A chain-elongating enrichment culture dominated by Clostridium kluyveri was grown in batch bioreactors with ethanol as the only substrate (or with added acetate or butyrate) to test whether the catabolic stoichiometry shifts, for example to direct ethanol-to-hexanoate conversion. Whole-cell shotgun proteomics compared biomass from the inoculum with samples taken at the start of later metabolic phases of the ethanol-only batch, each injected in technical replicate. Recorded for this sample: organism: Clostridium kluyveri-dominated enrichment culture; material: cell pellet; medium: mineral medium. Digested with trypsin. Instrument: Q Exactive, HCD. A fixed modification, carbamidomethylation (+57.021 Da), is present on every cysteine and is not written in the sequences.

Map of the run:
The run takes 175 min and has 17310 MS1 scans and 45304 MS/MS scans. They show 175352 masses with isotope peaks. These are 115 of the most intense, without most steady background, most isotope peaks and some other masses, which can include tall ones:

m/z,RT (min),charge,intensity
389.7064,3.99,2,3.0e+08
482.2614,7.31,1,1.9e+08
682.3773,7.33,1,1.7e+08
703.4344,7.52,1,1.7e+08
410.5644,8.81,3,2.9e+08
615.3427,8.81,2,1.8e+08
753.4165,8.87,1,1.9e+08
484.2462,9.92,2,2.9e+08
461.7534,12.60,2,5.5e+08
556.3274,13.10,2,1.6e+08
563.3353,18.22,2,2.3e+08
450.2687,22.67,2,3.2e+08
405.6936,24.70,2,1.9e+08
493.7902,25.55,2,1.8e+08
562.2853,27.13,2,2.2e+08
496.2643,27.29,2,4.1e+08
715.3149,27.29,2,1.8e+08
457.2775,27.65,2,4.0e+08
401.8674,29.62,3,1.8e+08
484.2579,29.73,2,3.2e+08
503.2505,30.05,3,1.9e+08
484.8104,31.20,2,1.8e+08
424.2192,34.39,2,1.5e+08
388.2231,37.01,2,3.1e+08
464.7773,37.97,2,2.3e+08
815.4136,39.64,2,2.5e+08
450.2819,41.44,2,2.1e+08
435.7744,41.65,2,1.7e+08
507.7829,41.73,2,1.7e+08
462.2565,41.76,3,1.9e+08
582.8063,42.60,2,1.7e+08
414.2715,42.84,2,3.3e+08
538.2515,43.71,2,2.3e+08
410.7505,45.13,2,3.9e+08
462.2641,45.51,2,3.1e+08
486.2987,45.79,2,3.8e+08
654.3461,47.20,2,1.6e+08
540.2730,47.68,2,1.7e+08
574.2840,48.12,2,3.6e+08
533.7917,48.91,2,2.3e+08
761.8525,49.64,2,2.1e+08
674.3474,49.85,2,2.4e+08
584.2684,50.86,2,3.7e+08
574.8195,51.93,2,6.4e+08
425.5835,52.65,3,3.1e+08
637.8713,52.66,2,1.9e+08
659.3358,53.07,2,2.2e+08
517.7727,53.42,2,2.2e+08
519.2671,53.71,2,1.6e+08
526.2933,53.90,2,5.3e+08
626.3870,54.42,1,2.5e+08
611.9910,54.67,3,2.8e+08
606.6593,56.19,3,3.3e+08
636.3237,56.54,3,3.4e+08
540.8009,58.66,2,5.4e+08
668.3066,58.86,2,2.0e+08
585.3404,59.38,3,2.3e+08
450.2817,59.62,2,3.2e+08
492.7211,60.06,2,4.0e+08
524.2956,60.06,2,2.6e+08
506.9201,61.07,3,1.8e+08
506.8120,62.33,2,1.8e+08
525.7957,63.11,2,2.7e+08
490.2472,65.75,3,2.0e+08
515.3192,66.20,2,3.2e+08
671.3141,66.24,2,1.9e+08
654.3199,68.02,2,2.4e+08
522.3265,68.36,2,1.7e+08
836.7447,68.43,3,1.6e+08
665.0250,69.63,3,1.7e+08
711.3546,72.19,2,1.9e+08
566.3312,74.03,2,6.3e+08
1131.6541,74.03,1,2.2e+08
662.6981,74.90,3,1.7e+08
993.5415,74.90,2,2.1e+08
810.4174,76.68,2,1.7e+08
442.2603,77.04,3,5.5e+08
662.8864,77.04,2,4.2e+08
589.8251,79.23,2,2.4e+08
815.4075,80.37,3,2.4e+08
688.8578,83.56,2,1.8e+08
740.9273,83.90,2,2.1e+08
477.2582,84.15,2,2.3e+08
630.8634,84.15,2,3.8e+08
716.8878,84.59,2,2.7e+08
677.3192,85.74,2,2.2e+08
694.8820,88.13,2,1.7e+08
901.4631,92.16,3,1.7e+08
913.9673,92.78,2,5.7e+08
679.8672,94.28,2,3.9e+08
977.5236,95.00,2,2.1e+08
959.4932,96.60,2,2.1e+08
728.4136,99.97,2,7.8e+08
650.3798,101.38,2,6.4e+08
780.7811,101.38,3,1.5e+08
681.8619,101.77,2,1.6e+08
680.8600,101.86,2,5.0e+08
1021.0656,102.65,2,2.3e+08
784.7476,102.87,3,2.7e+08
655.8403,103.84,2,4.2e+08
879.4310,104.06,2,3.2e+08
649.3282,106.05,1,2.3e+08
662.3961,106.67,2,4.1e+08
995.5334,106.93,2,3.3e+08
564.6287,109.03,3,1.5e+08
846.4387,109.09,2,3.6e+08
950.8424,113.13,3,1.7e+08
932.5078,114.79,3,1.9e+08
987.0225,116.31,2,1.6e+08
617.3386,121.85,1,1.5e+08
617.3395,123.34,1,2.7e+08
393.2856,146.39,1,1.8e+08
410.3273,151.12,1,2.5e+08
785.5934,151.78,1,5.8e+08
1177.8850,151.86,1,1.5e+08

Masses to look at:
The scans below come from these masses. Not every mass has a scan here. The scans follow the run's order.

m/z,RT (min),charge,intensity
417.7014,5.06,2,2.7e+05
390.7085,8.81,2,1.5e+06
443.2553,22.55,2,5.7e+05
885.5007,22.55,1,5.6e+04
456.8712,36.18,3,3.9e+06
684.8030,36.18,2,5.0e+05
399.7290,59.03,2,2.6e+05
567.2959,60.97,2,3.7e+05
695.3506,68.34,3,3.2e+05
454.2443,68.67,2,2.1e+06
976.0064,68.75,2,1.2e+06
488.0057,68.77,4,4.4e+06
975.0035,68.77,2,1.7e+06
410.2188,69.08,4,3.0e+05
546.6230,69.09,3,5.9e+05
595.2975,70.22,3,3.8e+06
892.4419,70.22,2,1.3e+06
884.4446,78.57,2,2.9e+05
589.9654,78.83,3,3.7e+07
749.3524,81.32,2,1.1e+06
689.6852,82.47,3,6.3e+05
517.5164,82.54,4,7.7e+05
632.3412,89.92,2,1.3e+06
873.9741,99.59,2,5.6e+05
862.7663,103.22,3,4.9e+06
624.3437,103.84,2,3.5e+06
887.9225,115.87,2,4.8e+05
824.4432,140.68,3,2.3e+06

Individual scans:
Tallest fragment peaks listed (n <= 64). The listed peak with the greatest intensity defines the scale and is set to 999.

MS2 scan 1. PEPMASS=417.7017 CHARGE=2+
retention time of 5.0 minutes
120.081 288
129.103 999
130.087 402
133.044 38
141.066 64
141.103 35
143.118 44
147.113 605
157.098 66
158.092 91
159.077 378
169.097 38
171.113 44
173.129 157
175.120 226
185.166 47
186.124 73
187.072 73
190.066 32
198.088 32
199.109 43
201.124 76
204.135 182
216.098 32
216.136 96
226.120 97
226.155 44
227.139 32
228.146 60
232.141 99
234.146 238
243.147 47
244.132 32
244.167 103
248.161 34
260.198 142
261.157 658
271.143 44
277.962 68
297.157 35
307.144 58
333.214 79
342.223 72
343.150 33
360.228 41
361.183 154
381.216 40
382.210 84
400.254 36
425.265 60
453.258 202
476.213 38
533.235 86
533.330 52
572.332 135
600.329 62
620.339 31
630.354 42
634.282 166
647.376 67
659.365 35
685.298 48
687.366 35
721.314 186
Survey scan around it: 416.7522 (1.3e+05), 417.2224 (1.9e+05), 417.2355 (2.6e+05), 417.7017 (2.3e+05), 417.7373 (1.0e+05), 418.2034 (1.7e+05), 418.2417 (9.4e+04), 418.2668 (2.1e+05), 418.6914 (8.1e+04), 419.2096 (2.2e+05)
Peptide candidates:
- ISTGDEGR (prob. 0.99)
Matched peaks: y1-NH3 (158.092), a2 (173.129), y1 (175.120), b2 (201.124), y2 (232.141), y3 (361.183), y4 (476.213), y5 (533.235), y6 (634.282), y7 (721.314)

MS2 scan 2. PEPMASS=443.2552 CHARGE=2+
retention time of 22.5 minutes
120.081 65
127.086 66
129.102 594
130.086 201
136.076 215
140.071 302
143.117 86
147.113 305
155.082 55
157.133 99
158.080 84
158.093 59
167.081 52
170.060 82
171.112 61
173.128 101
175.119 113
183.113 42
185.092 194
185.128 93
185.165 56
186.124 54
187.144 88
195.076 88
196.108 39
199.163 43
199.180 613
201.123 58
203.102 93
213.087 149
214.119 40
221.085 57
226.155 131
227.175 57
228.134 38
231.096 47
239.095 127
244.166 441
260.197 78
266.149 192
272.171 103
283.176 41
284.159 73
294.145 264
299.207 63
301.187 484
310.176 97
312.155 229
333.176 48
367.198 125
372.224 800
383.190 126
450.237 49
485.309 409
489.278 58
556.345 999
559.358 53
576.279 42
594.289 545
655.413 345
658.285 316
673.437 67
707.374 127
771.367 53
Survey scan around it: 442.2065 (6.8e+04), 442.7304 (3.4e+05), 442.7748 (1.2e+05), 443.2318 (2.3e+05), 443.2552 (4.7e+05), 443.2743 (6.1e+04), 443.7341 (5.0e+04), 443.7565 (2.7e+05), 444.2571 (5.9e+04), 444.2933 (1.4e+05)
Peptide candidates:
- ETVAIAGPK (prob. 0.99)
Matched peaks: internal GP-CO (127.086), y1-H2O (129.102), y1-NH3 (130.086), internal VA-CO (143.117), y1 (147.113), internal GP (155.082), internal AI-CO (157.133), internal VA (171.112), internal TV-CO (173.128), internal TV-H2O (183.113), internal AI (185.128), internal TV (201.123), a2 (203.102), b2-H2O (213.087), y2-H2O (226.155), b2 (231.096), y2 (244.166), y3-H2O (283.176), y3-NH3 (284.159), y3 (301.187), b3-H2O (312.155), y4 (372.224), b4-H2O (383.190), y5 (485.309), y6 (556.345), y7 (655.413)

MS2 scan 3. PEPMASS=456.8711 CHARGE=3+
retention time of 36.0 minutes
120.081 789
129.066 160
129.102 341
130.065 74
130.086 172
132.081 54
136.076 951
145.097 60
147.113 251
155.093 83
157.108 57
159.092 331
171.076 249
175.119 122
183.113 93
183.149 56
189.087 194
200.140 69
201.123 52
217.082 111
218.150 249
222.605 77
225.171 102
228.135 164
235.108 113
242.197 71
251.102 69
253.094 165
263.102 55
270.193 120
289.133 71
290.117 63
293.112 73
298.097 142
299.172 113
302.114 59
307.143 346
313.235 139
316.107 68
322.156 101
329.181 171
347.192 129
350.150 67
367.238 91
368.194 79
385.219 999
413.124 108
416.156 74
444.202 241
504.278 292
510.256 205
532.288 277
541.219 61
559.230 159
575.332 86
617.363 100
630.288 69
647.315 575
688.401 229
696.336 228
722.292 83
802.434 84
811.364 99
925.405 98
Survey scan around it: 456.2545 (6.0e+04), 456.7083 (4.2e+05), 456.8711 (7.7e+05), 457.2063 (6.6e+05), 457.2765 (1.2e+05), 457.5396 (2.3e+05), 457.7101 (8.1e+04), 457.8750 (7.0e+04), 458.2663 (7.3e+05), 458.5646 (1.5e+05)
Peptide candidates:
- RLDFDYDHCK (prob. 0.99)
Matched peaks: imm F (120.081), y1-H2O (129.102), y1-NH3 (130.086), imm Y (136.076), y1 (147.113), y3 2+ (222.605), internal DF-CO (235.108), a2 (242.197), internal DH (253.094), internal DF (263.102), b2 (270.193), y2-H2O (289.133), y2-NH3 (290.117), internal HC (298.097), y2 (307.143), b3-NH3 (368.194), b3 (385.219), internal DHC (413.124), internal YDH (416.156), y3 (444.202), b4 (532.288), y4-H2O (541.219), y4 (559.230), b5-NH3 (630.288), b5 (647.315), y5 (722.292), b7 (925.405)

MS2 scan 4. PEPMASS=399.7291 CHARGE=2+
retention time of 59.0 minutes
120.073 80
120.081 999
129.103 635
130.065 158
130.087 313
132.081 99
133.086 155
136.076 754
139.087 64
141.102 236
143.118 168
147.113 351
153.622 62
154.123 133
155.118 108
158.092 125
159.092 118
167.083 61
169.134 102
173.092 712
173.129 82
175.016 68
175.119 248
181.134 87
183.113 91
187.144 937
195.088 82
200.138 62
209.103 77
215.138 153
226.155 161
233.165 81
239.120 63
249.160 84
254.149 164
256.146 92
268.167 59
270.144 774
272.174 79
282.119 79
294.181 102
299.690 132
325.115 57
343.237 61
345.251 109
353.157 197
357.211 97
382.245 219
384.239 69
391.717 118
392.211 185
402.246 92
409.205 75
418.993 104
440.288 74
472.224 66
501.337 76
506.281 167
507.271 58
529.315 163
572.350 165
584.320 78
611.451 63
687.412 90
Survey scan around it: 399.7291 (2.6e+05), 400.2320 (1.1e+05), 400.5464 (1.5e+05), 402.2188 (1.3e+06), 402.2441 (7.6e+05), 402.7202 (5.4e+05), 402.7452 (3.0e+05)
Peptide candidates: no peptide assigned

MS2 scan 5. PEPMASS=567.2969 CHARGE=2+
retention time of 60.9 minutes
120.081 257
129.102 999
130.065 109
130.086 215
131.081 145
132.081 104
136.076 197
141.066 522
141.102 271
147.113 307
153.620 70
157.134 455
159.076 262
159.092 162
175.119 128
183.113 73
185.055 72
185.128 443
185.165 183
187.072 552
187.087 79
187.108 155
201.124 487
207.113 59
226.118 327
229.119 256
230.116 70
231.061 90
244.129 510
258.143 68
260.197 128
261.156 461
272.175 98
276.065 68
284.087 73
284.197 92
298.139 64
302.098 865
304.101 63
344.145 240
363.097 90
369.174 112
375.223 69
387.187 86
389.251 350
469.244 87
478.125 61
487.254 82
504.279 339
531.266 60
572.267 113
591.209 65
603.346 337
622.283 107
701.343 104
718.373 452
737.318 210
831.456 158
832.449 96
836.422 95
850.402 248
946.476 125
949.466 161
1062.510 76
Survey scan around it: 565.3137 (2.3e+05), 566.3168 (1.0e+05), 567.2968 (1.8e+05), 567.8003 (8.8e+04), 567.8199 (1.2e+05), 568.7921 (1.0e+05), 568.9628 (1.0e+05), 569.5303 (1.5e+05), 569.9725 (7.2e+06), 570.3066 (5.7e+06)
Peptide candidates:
- ALVIDCSDLK (prob. 0.99)
Matched peaks: y1-H2O (129.102), y1-NH3 (130.086), y1 (147.113), a2 (157.134), b2 (185.128), y2 (260.197), b3 (284.197), y3 (375.223), y5 (622.283), y6 (737.318), y7 (850.402), y8 (949.466)

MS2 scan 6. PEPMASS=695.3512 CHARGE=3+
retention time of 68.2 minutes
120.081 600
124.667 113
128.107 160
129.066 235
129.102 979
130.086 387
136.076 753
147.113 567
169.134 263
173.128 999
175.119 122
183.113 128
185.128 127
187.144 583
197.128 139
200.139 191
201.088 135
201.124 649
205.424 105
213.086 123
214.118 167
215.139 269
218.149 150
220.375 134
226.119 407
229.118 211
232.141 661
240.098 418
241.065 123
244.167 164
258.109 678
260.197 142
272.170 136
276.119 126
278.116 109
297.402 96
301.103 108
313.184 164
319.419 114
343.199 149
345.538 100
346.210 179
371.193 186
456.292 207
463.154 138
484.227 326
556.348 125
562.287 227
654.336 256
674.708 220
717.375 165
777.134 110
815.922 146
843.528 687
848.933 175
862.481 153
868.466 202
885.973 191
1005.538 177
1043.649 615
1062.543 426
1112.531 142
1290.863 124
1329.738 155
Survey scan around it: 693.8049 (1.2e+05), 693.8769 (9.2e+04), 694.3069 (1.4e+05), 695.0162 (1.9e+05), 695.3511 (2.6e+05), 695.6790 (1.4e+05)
Peptide candidates:
- SSTIFPQM(ox)IGHTIAVHDGR via the M+1 peak (prob. 0.90)
Matched peaks: imm F (120.081), y1 (175.119), y2 (232.141), b3-H2O (258.109), b3 (276.119), b4-H2O (371.193), y4 (484.227), y6 (654.336), y8 (868.466), y9 (1005.538), y10 (1062.543)

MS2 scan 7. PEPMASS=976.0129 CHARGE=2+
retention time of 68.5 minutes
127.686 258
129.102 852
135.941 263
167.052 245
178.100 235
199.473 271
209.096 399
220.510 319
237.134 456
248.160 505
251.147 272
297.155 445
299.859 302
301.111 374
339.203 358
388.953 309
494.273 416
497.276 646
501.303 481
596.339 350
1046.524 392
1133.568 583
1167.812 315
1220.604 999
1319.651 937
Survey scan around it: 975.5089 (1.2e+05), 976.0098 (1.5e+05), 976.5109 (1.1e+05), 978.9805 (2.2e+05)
Peptide candidates:
- DKLHVFYSETEVGPVTK via the M+2 peak (prob. 0.85)
Matched peaks: y1-H2O (129.102), y2 (248.160), b3-H2O (339.203), b4 (494.273), y5 (501.303), y10 (1046.524), b10 (1220.604)

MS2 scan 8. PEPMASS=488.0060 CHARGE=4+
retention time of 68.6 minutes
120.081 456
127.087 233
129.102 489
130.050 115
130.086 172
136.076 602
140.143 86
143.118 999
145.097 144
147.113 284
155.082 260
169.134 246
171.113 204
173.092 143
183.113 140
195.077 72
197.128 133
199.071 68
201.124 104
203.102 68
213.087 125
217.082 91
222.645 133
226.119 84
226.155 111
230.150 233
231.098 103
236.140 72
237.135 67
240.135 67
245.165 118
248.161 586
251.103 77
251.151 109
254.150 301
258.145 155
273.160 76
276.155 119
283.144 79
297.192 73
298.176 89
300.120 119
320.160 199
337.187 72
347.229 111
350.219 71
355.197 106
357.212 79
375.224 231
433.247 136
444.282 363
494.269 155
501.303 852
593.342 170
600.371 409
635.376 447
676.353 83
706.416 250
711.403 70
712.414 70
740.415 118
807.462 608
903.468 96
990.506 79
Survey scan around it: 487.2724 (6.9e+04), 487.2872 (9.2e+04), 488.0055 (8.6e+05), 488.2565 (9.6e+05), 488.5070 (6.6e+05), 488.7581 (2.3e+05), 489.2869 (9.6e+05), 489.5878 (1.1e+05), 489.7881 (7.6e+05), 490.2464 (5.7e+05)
Peptide candidates:
- DKLHVFYSETEVGPVTK (prob. 0.99)
Matched peaks: imm F (120.081), internal GP-CO (127.087), y1-H2O (129.102), y1-NH3 (130.086), imm Y (136.076), y1 (147.113), internal GP (155.082), internal PV-CO (169.134), internal VT-H2O (183.113), internal PV (197.128), internal SE-H2O (199.071), internal VT (201.124), internal ET-CO (203.102), internal ET-H2O (213.087), internal SE (217.082), y4 2+ (222.645), b2-H2O (226.119), y2-H2O (230.150), internal ET (231.098), internal HV (237.135), y2 (248.161), internal YS (251.103), internal LH (251.151), internal VGP (254.150), internal PVT (298.176), y3 (347.229), internal LHV (350.219), internal GPVT (355.197), b3 (357.212), y4 (444.282), b4 (494.269), y5 (501.303), b5 (593.342), y6 (600.371), y7-H2O (711.403), a6 (712.414), b6 (740.415), b7 (903.468), b8 (990.506)

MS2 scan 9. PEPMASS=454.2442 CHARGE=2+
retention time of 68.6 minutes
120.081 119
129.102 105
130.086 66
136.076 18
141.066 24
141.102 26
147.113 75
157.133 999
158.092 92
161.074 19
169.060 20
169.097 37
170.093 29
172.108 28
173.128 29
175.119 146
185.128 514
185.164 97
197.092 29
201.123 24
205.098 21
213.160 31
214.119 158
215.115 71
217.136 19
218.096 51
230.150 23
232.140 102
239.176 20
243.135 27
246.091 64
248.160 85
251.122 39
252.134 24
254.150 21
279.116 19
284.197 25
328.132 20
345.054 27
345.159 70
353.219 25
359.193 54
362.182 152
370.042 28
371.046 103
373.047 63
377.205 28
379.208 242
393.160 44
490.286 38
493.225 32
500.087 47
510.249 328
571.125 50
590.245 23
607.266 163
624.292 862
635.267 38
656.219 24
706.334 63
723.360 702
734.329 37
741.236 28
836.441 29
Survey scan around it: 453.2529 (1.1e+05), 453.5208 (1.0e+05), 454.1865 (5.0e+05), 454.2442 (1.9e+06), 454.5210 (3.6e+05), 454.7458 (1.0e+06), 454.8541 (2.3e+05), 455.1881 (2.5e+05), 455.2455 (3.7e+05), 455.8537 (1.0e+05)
Peptide candidates:
- ALVNMFGR (prob. 0.99)
Matched peaks: imm F (120.081), a2 (157.133), y1-NH3 (158.092), y1 (175.119), b2 (185.128), internal LV-CO (185.164), internal FG (205.098), internal LV (213.160), internal VN (214.119), y2-NH3 (215.115), internal NM-CO (218.096), y2 (232.140), internal NM (246.091), internal MF-CO (251.122), internal MF (279.116), b3 (284.197), internal VNM (345.159), y6 2+ (362.182), y3 (379.208), internal NMF (393.160), y4-NH3 (493.225), y4 (510.249), y5-NH3 (607.266), y5 (624.292), y6-NH3 (706.334), y6 (723.360), y7 (836.441)

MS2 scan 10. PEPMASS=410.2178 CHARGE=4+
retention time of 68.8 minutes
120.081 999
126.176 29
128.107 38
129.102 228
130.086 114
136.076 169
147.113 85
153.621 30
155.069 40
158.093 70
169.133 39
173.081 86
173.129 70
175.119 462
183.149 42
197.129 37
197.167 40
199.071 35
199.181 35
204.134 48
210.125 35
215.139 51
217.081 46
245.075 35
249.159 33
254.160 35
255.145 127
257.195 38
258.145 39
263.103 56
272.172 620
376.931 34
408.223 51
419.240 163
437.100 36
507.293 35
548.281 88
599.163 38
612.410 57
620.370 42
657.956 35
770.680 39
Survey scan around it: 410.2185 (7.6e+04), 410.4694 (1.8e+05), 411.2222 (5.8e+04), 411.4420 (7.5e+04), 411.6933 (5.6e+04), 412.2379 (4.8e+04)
Peptide candidates:
- KKEIIFDTDEFPR (prob. 0.99)
Matched peaks: imm F (120.081), b2 2+ (129.102), y1-NH3 (158.093), y1 (175.119), internal DT-H2O (199.071), y3 2+ (210.125), internal DT (217.081), internal DE (245.075), y2-H2O (254.160), y2-NH3 (255.145), b2 (257.195), internal KE (258.145), internal FD (263.103), y2 (272.172), y3 (419.240), y4 (548.281), b5 (612.410)

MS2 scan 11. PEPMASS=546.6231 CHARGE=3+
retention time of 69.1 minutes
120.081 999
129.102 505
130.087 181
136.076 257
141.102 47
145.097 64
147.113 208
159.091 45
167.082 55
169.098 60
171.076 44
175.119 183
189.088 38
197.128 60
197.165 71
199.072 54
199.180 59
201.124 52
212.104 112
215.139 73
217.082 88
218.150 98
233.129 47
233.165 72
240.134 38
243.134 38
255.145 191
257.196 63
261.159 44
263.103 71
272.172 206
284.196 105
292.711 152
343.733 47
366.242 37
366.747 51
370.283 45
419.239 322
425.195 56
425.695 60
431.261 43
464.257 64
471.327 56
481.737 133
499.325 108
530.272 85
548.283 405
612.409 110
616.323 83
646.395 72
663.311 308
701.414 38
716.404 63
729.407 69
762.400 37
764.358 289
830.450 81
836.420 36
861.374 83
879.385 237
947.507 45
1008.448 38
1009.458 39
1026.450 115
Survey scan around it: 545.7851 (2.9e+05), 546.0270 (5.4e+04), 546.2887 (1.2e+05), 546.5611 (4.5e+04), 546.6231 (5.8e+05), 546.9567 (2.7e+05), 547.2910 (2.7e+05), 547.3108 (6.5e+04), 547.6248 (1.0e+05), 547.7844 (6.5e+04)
The same neutral mass as scan 10, at another charge and at about the same time. Recurring here: that scan's b2, b2 2+, b5, y1, y2, y3 and y4.
Peptide candidates:
- KKEIIFDTDEFPR (prob. 0.99)
Matched peaks: imm F (120.081), b2 2+ (129.102), y1 (175.119), internal DT-CO (189.088), internal DT-H2O (199.072), internal EI-CO (215.139), internal DT (217.082), internal IF-CO (233.165), internal EI (243.134), y2-NH3 (255.145), b2 (257.196), internal IF (261.159), internal FD (263.103), y2 (272.172), y3 (419.239), a4 (471.327), b4 (499.325), y4-H2O (530.272), y4 (548.283), b5 (612.409), y5 (663.311), y6 (764.358), y7-H2O (861.374), y7 (879.385), y8-H2O (1008.448), y8-H2O 13C (1009.458), y8 (1026.450)

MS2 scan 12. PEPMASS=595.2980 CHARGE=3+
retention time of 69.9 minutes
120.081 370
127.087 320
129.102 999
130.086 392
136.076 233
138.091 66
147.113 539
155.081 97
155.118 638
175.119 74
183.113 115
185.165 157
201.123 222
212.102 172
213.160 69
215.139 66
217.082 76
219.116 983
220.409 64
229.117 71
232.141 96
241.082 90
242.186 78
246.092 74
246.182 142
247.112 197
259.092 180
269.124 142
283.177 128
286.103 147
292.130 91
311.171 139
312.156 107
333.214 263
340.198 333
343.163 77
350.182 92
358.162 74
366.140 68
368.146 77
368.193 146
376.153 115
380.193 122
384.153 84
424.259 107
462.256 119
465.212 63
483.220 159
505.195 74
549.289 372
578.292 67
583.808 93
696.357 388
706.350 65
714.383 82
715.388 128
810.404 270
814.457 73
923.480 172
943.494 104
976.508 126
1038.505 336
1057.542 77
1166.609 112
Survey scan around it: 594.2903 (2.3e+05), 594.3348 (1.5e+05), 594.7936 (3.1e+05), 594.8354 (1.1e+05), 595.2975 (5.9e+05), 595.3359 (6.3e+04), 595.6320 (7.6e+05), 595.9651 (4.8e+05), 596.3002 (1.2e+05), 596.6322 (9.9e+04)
Peptide candidates:
- M(ox)VEEIKDINFSESVK (prob. 0.99)
Matched peaks: imm F (120.081), y1-H2O (129.102), y1-NH3 (130.086), y1 (147.113), b2-CH4SO (183.113), internal VE-CO (201.123), internal SE (217.082), a2 (219.116), internal VE (229.117), internal EE-H2O (241.082), internal IK (242.186), y2 (246.182), b2 (247.112), internal EE (259.092), b3-CH4SO (312.156), y3 (333.214), internal DIN (343.163), internal VEE (358.162), b3 (376.153), y4 (462.256), b4 (505.195), y5 (549.289), y10 2+ (583.808), y6 (696.357), y7 (810.404), y8 (923.480), y9 (1038.505), y10 (1166.609)

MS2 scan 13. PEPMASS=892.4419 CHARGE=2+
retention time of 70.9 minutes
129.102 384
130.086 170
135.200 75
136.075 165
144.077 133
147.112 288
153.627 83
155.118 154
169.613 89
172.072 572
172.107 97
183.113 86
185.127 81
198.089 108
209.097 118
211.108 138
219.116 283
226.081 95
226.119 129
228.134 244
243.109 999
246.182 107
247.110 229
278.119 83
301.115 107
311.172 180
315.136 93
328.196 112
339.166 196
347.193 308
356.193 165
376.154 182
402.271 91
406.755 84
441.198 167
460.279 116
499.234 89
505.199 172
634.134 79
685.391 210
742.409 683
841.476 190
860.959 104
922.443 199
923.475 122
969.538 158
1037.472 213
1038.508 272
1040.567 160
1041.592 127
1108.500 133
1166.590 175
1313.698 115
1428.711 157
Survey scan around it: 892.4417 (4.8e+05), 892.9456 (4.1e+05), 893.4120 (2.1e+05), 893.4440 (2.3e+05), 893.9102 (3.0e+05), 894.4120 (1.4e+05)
The same neutral mass as scan 12, in a different charge state. Recurring here: that scan's b2, b3, b4, y1, y2, y8, y9 and y10.
Peptide candidates:
- M(ox)VEEIKDINFSESVK (prob. 0.99)
Matched peaks: y1-H2O (129.102), y1-NH3 (130.086), y1 (147.112), b2-CH4SO (183.113), a2 (219.116), y2 (246.182), b2 (247.110), b3 (376.154), b4-CH4SO (441.198), b4 (505.199), y8 (923.475), y9 (1038.508), y10 (1166.590)

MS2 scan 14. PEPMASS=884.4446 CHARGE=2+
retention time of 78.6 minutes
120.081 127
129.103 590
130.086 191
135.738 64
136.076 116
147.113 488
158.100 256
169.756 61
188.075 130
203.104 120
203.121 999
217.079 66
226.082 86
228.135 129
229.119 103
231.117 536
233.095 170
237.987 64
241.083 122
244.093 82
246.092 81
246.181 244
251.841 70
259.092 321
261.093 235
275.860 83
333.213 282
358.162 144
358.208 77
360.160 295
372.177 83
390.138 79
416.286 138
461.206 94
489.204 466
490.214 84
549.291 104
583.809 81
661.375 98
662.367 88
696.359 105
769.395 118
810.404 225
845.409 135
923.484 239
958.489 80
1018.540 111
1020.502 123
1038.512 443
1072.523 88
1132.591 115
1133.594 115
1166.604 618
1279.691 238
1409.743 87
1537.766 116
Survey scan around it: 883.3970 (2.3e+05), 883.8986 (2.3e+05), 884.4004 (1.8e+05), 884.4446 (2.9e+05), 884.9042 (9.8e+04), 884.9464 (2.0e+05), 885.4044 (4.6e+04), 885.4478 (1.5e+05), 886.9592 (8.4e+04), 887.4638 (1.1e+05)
Compared with scan 13, the neutral mass is about 15.99 Da lighter. Recurring here: that scan's y1, y2, y8, y9 and y10. Shifted by that mass: that scan's b2 to 231.117, b3 to 360.160, b4 to 489.204.
Peptide candidates:
- MVEEIKDINFSESVK (prob. 0.99)
Matched peaks: imm F (120.081), y1-H2O (129.103), y1-NH3 (130.086), y1 (147.113), a2 (203.121), internal IN (228.135), internal VE (229.119), b2 (231.117), internal EE-H2O (241.083), y2 (246.181), internal EE (259.092), y3 (333.213), internal VEE (358.162), b3 (360.160), internal EEI (372.177), a4 (461.206), b4 (489.204), y5 (549.291), y10 2+ (583.809), y6 (696.359), y13 2+ (769.395), y7 (810.404), b7 (845.409), y8 (923.484), b8 (958.489), y9-H2O (1020.502), y9 (1038.512), b9 (1072.523), y10 (1166.604), y11 (1279.691), y13 (1537.766)

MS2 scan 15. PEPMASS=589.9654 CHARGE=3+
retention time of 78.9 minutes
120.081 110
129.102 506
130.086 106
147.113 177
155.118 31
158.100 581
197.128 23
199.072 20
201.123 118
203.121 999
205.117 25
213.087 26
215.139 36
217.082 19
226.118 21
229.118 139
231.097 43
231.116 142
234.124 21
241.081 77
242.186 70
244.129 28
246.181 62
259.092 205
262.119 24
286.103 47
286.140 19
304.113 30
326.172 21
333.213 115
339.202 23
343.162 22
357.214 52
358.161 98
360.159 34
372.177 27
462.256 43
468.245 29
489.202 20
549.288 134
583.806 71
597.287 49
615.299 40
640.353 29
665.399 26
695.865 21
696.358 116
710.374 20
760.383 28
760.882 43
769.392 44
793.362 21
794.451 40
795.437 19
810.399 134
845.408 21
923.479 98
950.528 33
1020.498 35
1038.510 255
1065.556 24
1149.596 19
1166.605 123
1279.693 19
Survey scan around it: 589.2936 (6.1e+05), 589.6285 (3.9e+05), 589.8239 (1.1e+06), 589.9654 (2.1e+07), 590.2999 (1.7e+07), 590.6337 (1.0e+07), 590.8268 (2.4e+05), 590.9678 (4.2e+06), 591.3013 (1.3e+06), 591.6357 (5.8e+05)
The same neutral mass as scan 14, at another charge and at about the same time. Recurring here: scan 14's y6, y7, y8, y9, y10, y10 2+, y11 and y13 2+.
Peptide candidates:
- MVEEIKDINFSESVK (prob. 0.99)
Matched peaks: imm F (120.081), y1-H2O (129.102), y1-NH3 (130.086), y1 (147.113), internal SE-H2O (199.072), a2 (203.121), internal SE (217.082), internal EE-CO (231.097), b2 (231.116), internal NF-CO (234.124), internal EE-H2O (241.081), internal IK (242.186), internal KD (244.129), y2 (246.181), internal EE (259.092), internal NF (262.119), internal SES-H2O (286.103), internal SES (304.113), y3 (333.213), internal DIN (343.162), internal IKD (357.214), internal VEE (358.161), b3 (360.159), internal EEI (372.177), y4 (462.256), b4 (489.202), y5 (549.288), y10 2+ (583.806), y11 2+ (640.353), y12-H2O 2+ (695.865), y6 (696.358), y13-H2O 2+ (760.383), y13-NH3 2+ (760.882), y13 2+ (769.392), y7 (810.399), b7 (845.408), y8 (923.479), y9-H2O (1020.498), y9 (1038.510), y10 (1166.605), y11 (1279.693)
Probable co-eluting peptide: IDGVEYTILR/2 at m/z 589.82, with b2 (229.118), b3 (286.140), y5 (665.399), y8 (950.528), y9 (1065.556)

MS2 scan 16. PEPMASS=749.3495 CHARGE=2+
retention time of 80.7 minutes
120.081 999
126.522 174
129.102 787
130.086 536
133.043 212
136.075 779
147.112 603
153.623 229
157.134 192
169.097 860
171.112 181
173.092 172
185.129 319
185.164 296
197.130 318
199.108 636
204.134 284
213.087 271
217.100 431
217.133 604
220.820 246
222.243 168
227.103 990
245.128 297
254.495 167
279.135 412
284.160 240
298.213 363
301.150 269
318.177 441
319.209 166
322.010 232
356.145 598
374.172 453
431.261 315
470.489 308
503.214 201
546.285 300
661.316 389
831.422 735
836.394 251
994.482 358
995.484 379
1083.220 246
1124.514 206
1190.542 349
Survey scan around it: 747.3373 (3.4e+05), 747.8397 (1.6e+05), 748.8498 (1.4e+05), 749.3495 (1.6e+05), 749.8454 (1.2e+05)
Peptide candidates:
- FPEEYGIDDLNGK via the M+1 peak (prob. 0.99)
Matched peaks: imm F (120.081), y1-H2O (129.102), y1-NH3 (130.086), imm Y (136.075), y1 (147.112), internal GI (171.112), internal PE-CO (199.108), y2 (204.134), a2 (217.133), internal PE (227.103), b2 (245.128), y3-NH3 (301.150), y3 (318.177), internal PEE (356.145), b3 (374.172), y4 (431.261), b4 (503.214), y5 (546.285), y6 (661.316), y8 (831.422), b7 (836.394), y9 (994.482), y9 13C (995.484)

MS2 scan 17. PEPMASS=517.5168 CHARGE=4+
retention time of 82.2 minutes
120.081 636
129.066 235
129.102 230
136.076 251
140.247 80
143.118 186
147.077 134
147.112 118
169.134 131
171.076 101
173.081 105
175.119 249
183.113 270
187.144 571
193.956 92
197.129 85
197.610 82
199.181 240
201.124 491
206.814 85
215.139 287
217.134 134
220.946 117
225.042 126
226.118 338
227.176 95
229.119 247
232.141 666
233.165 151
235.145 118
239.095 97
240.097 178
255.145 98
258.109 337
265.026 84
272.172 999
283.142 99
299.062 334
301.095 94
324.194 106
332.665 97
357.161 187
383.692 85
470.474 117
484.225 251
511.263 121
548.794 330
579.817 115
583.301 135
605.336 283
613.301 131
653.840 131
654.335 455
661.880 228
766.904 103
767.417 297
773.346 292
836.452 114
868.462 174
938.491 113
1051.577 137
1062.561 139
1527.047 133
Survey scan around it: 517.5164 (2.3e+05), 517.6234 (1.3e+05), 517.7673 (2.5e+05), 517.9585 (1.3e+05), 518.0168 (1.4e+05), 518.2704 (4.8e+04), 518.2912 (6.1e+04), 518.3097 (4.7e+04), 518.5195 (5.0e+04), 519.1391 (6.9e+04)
Peptide candidates:
- SSTIFPQMIGHTIAVHDGR (prob. 0.99)
Matched peaks: imm F (120.081), a2 (147.077), y1 (175.119), y2 (232.141), b3-H2O (258.109), y5-H2O 2+ (283.142), internal PQM (357.161), y4 (484.225), y14 3+ (511.263), y5 (583.301), y12 2+ (653.840), y6 (654.335), y7 (767.417), y8 (868.462), y17-NH3 2+ (938.491), y10 (1062.561)

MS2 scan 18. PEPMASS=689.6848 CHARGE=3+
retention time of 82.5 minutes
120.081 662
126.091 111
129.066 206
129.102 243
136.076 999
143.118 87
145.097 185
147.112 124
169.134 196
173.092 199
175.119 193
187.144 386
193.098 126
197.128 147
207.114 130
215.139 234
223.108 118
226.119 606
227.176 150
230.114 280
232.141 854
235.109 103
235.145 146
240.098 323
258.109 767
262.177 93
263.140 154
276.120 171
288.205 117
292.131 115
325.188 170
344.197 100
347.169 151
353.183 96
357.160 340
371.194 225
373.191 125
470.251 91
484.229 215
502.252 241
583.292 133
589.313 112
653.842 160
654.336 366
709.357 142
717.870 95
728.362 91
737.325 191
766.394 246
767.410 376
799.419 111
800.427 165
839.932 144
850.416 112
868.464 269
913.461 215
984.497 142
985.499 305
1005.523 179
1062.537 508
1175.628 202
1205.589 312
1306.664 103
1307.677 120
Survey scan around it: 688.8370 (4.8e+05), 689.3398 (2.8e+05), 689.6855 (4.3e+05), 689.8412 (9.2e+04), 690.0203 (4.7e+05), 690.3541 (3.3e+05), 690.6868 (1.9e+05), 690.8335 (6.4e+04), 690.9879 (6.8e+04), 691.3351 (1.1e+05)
The same neutral mass as scan 17, in a different charge state and at about the same time. The peaks in common include scan 17's y1, y2, y4, y5, y6, y7, y8 and y12 2+.
Peptide candidates:
- SSTIFPQMIGHTIAVHDGR (prob. 0.99)
Matched peaks: imm F (120.081), y1 (175.119), internal TI-CO (187.144), internal TI-H2O (197.128), internal TI (215.139), internal PQ (226.119), y2 (232.141), b3-H2O (258.109), b3 (276.120), y3 (347.169), internal PQM (357.160), b4-H2O (371.194), internal FPQ (373.191), y4 (484.229), y5 (583.292), y12 2+ (653.842), y6 (654.336), y13-NH3 2+ (709.357), y13 2+ (717.870), y14 2+ (766.394), y7 (767.410), y15 2+ (839.932), y8 (868.464), b9 (1005.523), b10 (1062.537), y11 (1175.628), y12 (1306.664), y12 13C (1307.677)

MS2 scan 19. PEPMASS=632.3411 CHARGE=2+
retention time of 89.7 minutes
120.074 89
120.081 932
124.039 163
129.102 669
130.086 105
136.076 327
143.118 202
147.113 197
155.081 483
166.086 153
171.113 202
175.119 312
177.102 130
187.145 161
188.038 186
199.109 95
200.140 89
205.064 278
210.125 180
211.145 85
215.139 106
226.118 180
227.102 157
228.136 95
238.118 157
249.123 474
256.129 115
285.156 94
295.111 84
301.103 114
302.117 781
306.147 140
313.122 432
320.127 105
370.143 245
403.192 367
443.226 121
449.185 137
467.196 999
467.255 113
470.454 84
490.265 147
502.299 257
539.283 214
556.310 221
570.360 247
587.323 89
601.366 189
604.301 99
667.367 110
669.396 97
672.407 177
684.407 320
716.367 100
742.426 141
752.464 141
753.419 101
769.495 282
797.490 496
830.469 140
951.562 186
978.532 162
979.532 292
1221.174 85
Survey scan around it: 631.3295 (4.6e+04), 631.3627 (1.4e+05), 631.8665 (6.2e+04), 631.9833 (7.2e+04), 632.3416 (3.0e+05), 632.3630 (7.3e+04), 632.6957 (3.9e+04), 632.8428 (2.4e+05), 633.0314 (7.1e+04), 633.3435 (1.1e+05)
Peptide candidates:
- KLTGGLNIPGM(ox)F (prob. 0.99)
Matched peaks: imm F (120.081), y1 (166.086), internal GGL (228.136), y2-CH4SO (249.123), internal GLN (285.156), y2-H2O (295.111), internal PGM(ox) (302.117), y3-CH4SO (306.147), y2 (313.122), y3 (370.143), y4-H2O (449.185), y4 (467.196), b6 (570.360), b7 (684.407), a8 (769.495), b8 (797.490), b10 (951.562)

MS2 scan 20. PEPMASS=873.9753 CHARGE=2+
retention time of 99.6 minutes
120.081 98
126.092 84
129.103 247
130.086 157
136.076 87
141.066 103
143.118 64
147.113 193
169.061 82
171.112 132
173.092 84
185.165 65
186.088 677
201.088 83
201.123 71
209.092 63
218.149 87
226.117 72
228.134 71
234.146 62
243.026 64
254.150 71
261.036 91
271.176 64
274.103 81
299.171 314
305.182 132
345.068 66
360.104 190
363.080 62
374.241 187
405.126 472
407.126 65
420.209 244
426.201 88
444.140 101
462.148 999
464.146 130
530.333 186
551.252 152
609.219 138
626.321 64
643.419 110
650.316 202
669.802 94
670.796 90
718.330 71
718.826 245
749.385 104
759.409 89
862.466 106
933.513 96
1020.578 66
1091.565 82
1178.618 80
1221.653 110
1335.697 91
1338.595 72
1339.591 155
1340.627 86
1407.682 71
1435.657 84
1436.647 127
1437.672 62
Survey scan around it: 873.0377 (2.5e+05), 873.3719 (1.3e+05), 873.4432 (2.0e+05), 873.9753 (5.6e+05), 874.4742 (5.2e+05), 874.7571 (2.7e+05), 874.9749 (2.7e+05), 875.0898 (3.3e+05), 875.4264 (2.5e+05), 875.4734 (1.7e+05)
Peptide candidates:
- ANILNSNFTEIGVGVAK (prob. 0.99)
Matched peaks: imm F (120.081), y1-H2O (129.103), y1-NH3 (130.086), y1 (147.113), b2-NH3 (169.061), b2 (186.088), y2-NH3 (201.123), y2 (218.149), internal GVA (228.134), a3 (271.176), b3 (299.171), y4 (374.241), y6 (530.333), y7 (643.419), y10 (1020.578), y12 (1221.653), y13 (1335.697)

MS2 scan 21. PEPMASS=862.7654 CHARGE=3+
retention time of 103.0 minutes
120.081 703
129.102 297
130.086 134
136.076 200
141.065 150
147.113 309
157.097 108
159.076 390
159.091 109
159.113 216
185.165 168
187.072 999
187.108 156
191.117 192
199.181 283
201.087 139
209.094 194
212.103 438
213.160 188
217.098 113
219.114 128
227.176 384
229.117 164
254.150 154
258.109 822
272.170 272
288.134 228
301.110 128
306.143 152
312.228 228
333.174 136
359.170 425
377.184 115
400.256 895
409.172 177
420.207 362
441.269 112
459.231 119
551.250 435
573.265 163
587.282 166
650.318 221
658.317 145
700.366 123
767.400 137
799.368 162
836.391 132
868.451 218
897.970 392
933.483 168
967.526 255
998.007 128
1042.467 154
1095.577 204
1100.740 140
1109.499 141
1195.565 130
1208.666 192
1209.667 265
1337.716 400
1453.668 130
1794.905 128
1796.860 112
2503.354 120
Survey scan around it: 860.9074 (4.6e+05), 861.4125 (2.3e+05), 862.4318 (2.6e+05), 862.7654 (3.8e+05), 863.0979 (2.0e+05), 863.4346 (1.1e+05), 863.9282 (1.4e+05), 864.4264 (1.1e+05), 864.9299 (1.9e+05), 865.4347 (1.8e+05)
Peptide candidates:
- GEAFSVEAPNFVELQVTHTEPGVK via the M+1 peak (prob. 0.99)
Matched peaks: imm F (120.081), y1-H2O (129.102), y1-NH3 (130.086), y1 (147.113), internal GV (157.097), a2 (159.076), internal SV-CO (159.113), b2 (187.072), internal SV (187.108), internal AF-CO (191.117), internal EA (201.087), internal PN (212.103), internal AF (219.114), internal VE (229.117), internal PGV (254.150), b3 (258.109), internal AFS-H2O (288.134), internal AFS (306.143), internal PNF (359.170), y4 (400.256), b6-H2O (573.265), internal PNFVE (587.282), internal PNFVEL (700.366), y7 (767.400), y8 (868.451), y16 2+ (897.970), y17 2+ (933.483), y9 (967.526), y18 2+ (998.007), y10 (1095.577), y11 (1208.666), y11 13C (1209.667), y12 (1337.716), y16 (1794.905)

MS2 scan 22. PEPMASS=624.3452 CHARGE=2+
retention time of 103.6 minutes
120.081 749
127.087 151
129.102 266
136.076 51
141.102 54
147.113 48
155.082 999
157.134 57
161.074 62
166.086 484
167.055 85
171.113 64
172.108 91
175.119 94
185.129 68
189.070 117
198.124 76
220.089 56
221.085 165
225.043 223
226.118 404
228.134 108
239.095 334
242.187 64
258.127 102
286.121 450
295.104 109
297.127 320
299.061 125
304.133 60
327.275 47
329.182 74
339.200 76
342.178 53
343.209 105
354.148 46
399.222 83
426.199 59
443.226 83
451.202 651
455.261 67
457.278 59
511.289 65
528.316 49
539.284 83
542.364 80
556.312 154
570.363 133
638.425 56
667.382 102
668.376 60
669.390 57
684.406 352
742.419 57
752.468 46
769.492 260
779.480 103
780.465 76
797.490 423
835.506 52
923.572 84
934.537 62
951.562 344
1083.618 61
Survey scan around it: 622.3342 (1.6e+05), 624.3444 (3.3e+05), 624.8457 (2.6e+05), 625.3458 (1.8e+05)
Relative to scan 19, this peptide measures about 15.99 Da lighter. Shared peaks include that scan's b6, b7, b8, b10 and y1. Moved by the same mass: that scan's y2 to 297.127, y3 to 354.148, y4 to 451.202.
Peptide candidates:
- KLTGGLNIPGMF (prob. 0.99)
Matched peaks: imm F (120.081), y1 (166.086), internal GGL (228.134), b2 (242.187), internal PGM (286.121), y2 (297.127), internal LTGG (329.182), internal GGLN (342.178), y3 (354.148), y4 (451.202), b5 (457.278), a6 (542.364), b6 (570.363), b7-NH3 (667.382), b7 (684.406), a8 (769.492), b8-H2O (779.480), b8-NH3 (780.465), b8 (797.490), a10 (923.572), b10-NH3 (934.537), b10 (951.562)

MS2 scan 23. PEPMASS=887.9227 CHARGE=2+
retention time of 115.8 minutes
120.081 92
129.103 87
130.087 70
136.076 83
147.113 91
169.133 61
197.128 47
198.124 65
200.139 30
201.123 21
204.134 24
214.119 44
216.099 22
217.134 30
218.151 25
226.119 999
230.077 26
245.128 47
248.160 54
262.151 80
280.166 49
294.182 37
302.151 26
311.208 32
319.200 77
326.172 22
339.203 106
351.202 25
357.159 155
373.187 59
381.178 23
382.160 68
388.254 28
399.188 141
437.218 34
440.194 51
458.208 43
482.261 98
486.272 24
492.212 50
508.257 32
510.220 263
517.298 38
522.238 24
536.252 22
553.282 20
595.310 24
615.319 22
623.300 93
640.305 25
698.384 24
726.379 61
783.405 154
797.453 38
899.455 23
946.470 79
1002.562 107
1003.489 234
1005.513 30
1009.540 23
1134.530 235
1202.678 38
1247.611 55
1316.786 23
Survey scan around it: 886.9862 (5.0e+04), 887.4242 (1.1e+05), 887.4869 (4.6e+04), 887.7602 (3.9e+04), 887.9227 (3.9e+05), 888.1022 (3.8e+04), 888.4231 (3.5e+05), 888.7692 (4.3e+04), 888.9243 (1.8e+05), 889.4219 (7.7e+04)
Peptide candidates:
- VNTMTAAWGGFGVMFGK via the M+1 peak (prob. 0.45)
Matched peaks: imm F (120.081), y1-H2O (129.103), y1-NH3 (130.087), y1 (147.113), y2 (204.134), b2 (214.119), y3 (351.202)

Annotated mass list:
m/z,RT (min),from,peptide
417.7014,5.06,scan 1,ISTGDEGR
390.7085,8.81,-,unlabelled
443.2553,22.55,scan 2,ETVAIAGPK
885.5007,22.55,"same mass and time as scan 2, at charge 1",ETVAIAGPK
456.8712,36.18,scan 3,RLDFDYDHCK
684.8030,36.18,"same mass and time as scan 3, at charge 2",RLDFDYDHCK
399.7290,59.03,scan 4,unlabelled
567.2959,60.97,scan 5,ALVIDCSDLK
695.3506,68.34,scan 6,SSTIFPQM(ox)IGHTIAVHDGR via the M+1 peak
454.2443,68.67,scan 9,ALVNMFGR
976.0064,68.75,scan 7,DKLHVFYSETEVGPVTK via the M+2 peak
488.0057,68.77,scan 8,DKLHVFYSETEVGPVTK
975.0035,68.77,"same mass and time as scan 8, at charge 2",DKLHVFYSETEVGPVTK
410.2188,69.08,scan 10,KKEIIFDTDEFPR
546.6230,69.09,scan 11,KKEIIFDTDEFPR
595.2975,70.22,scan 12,M(ox)VEEIKDINFSESVK
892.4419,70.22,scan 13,M(ox)VEEIKDINFSESVK
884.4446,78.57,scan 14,MVEEIKDINFSESVK
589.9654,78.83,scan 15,MVEEIKDINFSESVK
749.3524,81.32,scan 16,FPEEYGIDDLNGK via the M+1 peak
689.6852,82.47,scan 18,SSTIFPQMIGHTIAVHDGR
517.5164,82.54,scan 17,SSTIFPQMIGHTIAVHDGR
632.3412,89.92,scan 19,KLTGGLNIPGM(ox)F
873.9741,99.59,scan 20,ANILNSNFTEIGVGVAK
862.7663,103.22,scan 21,GEAFSVEAPNFVELQVTHTEPGVK via the M+1 peak
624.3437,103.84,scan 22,KLTGGLNIPGMF
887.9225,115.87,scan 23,VNTMTAAWGGFGVMFGK via the M+1 peak (only a guess)
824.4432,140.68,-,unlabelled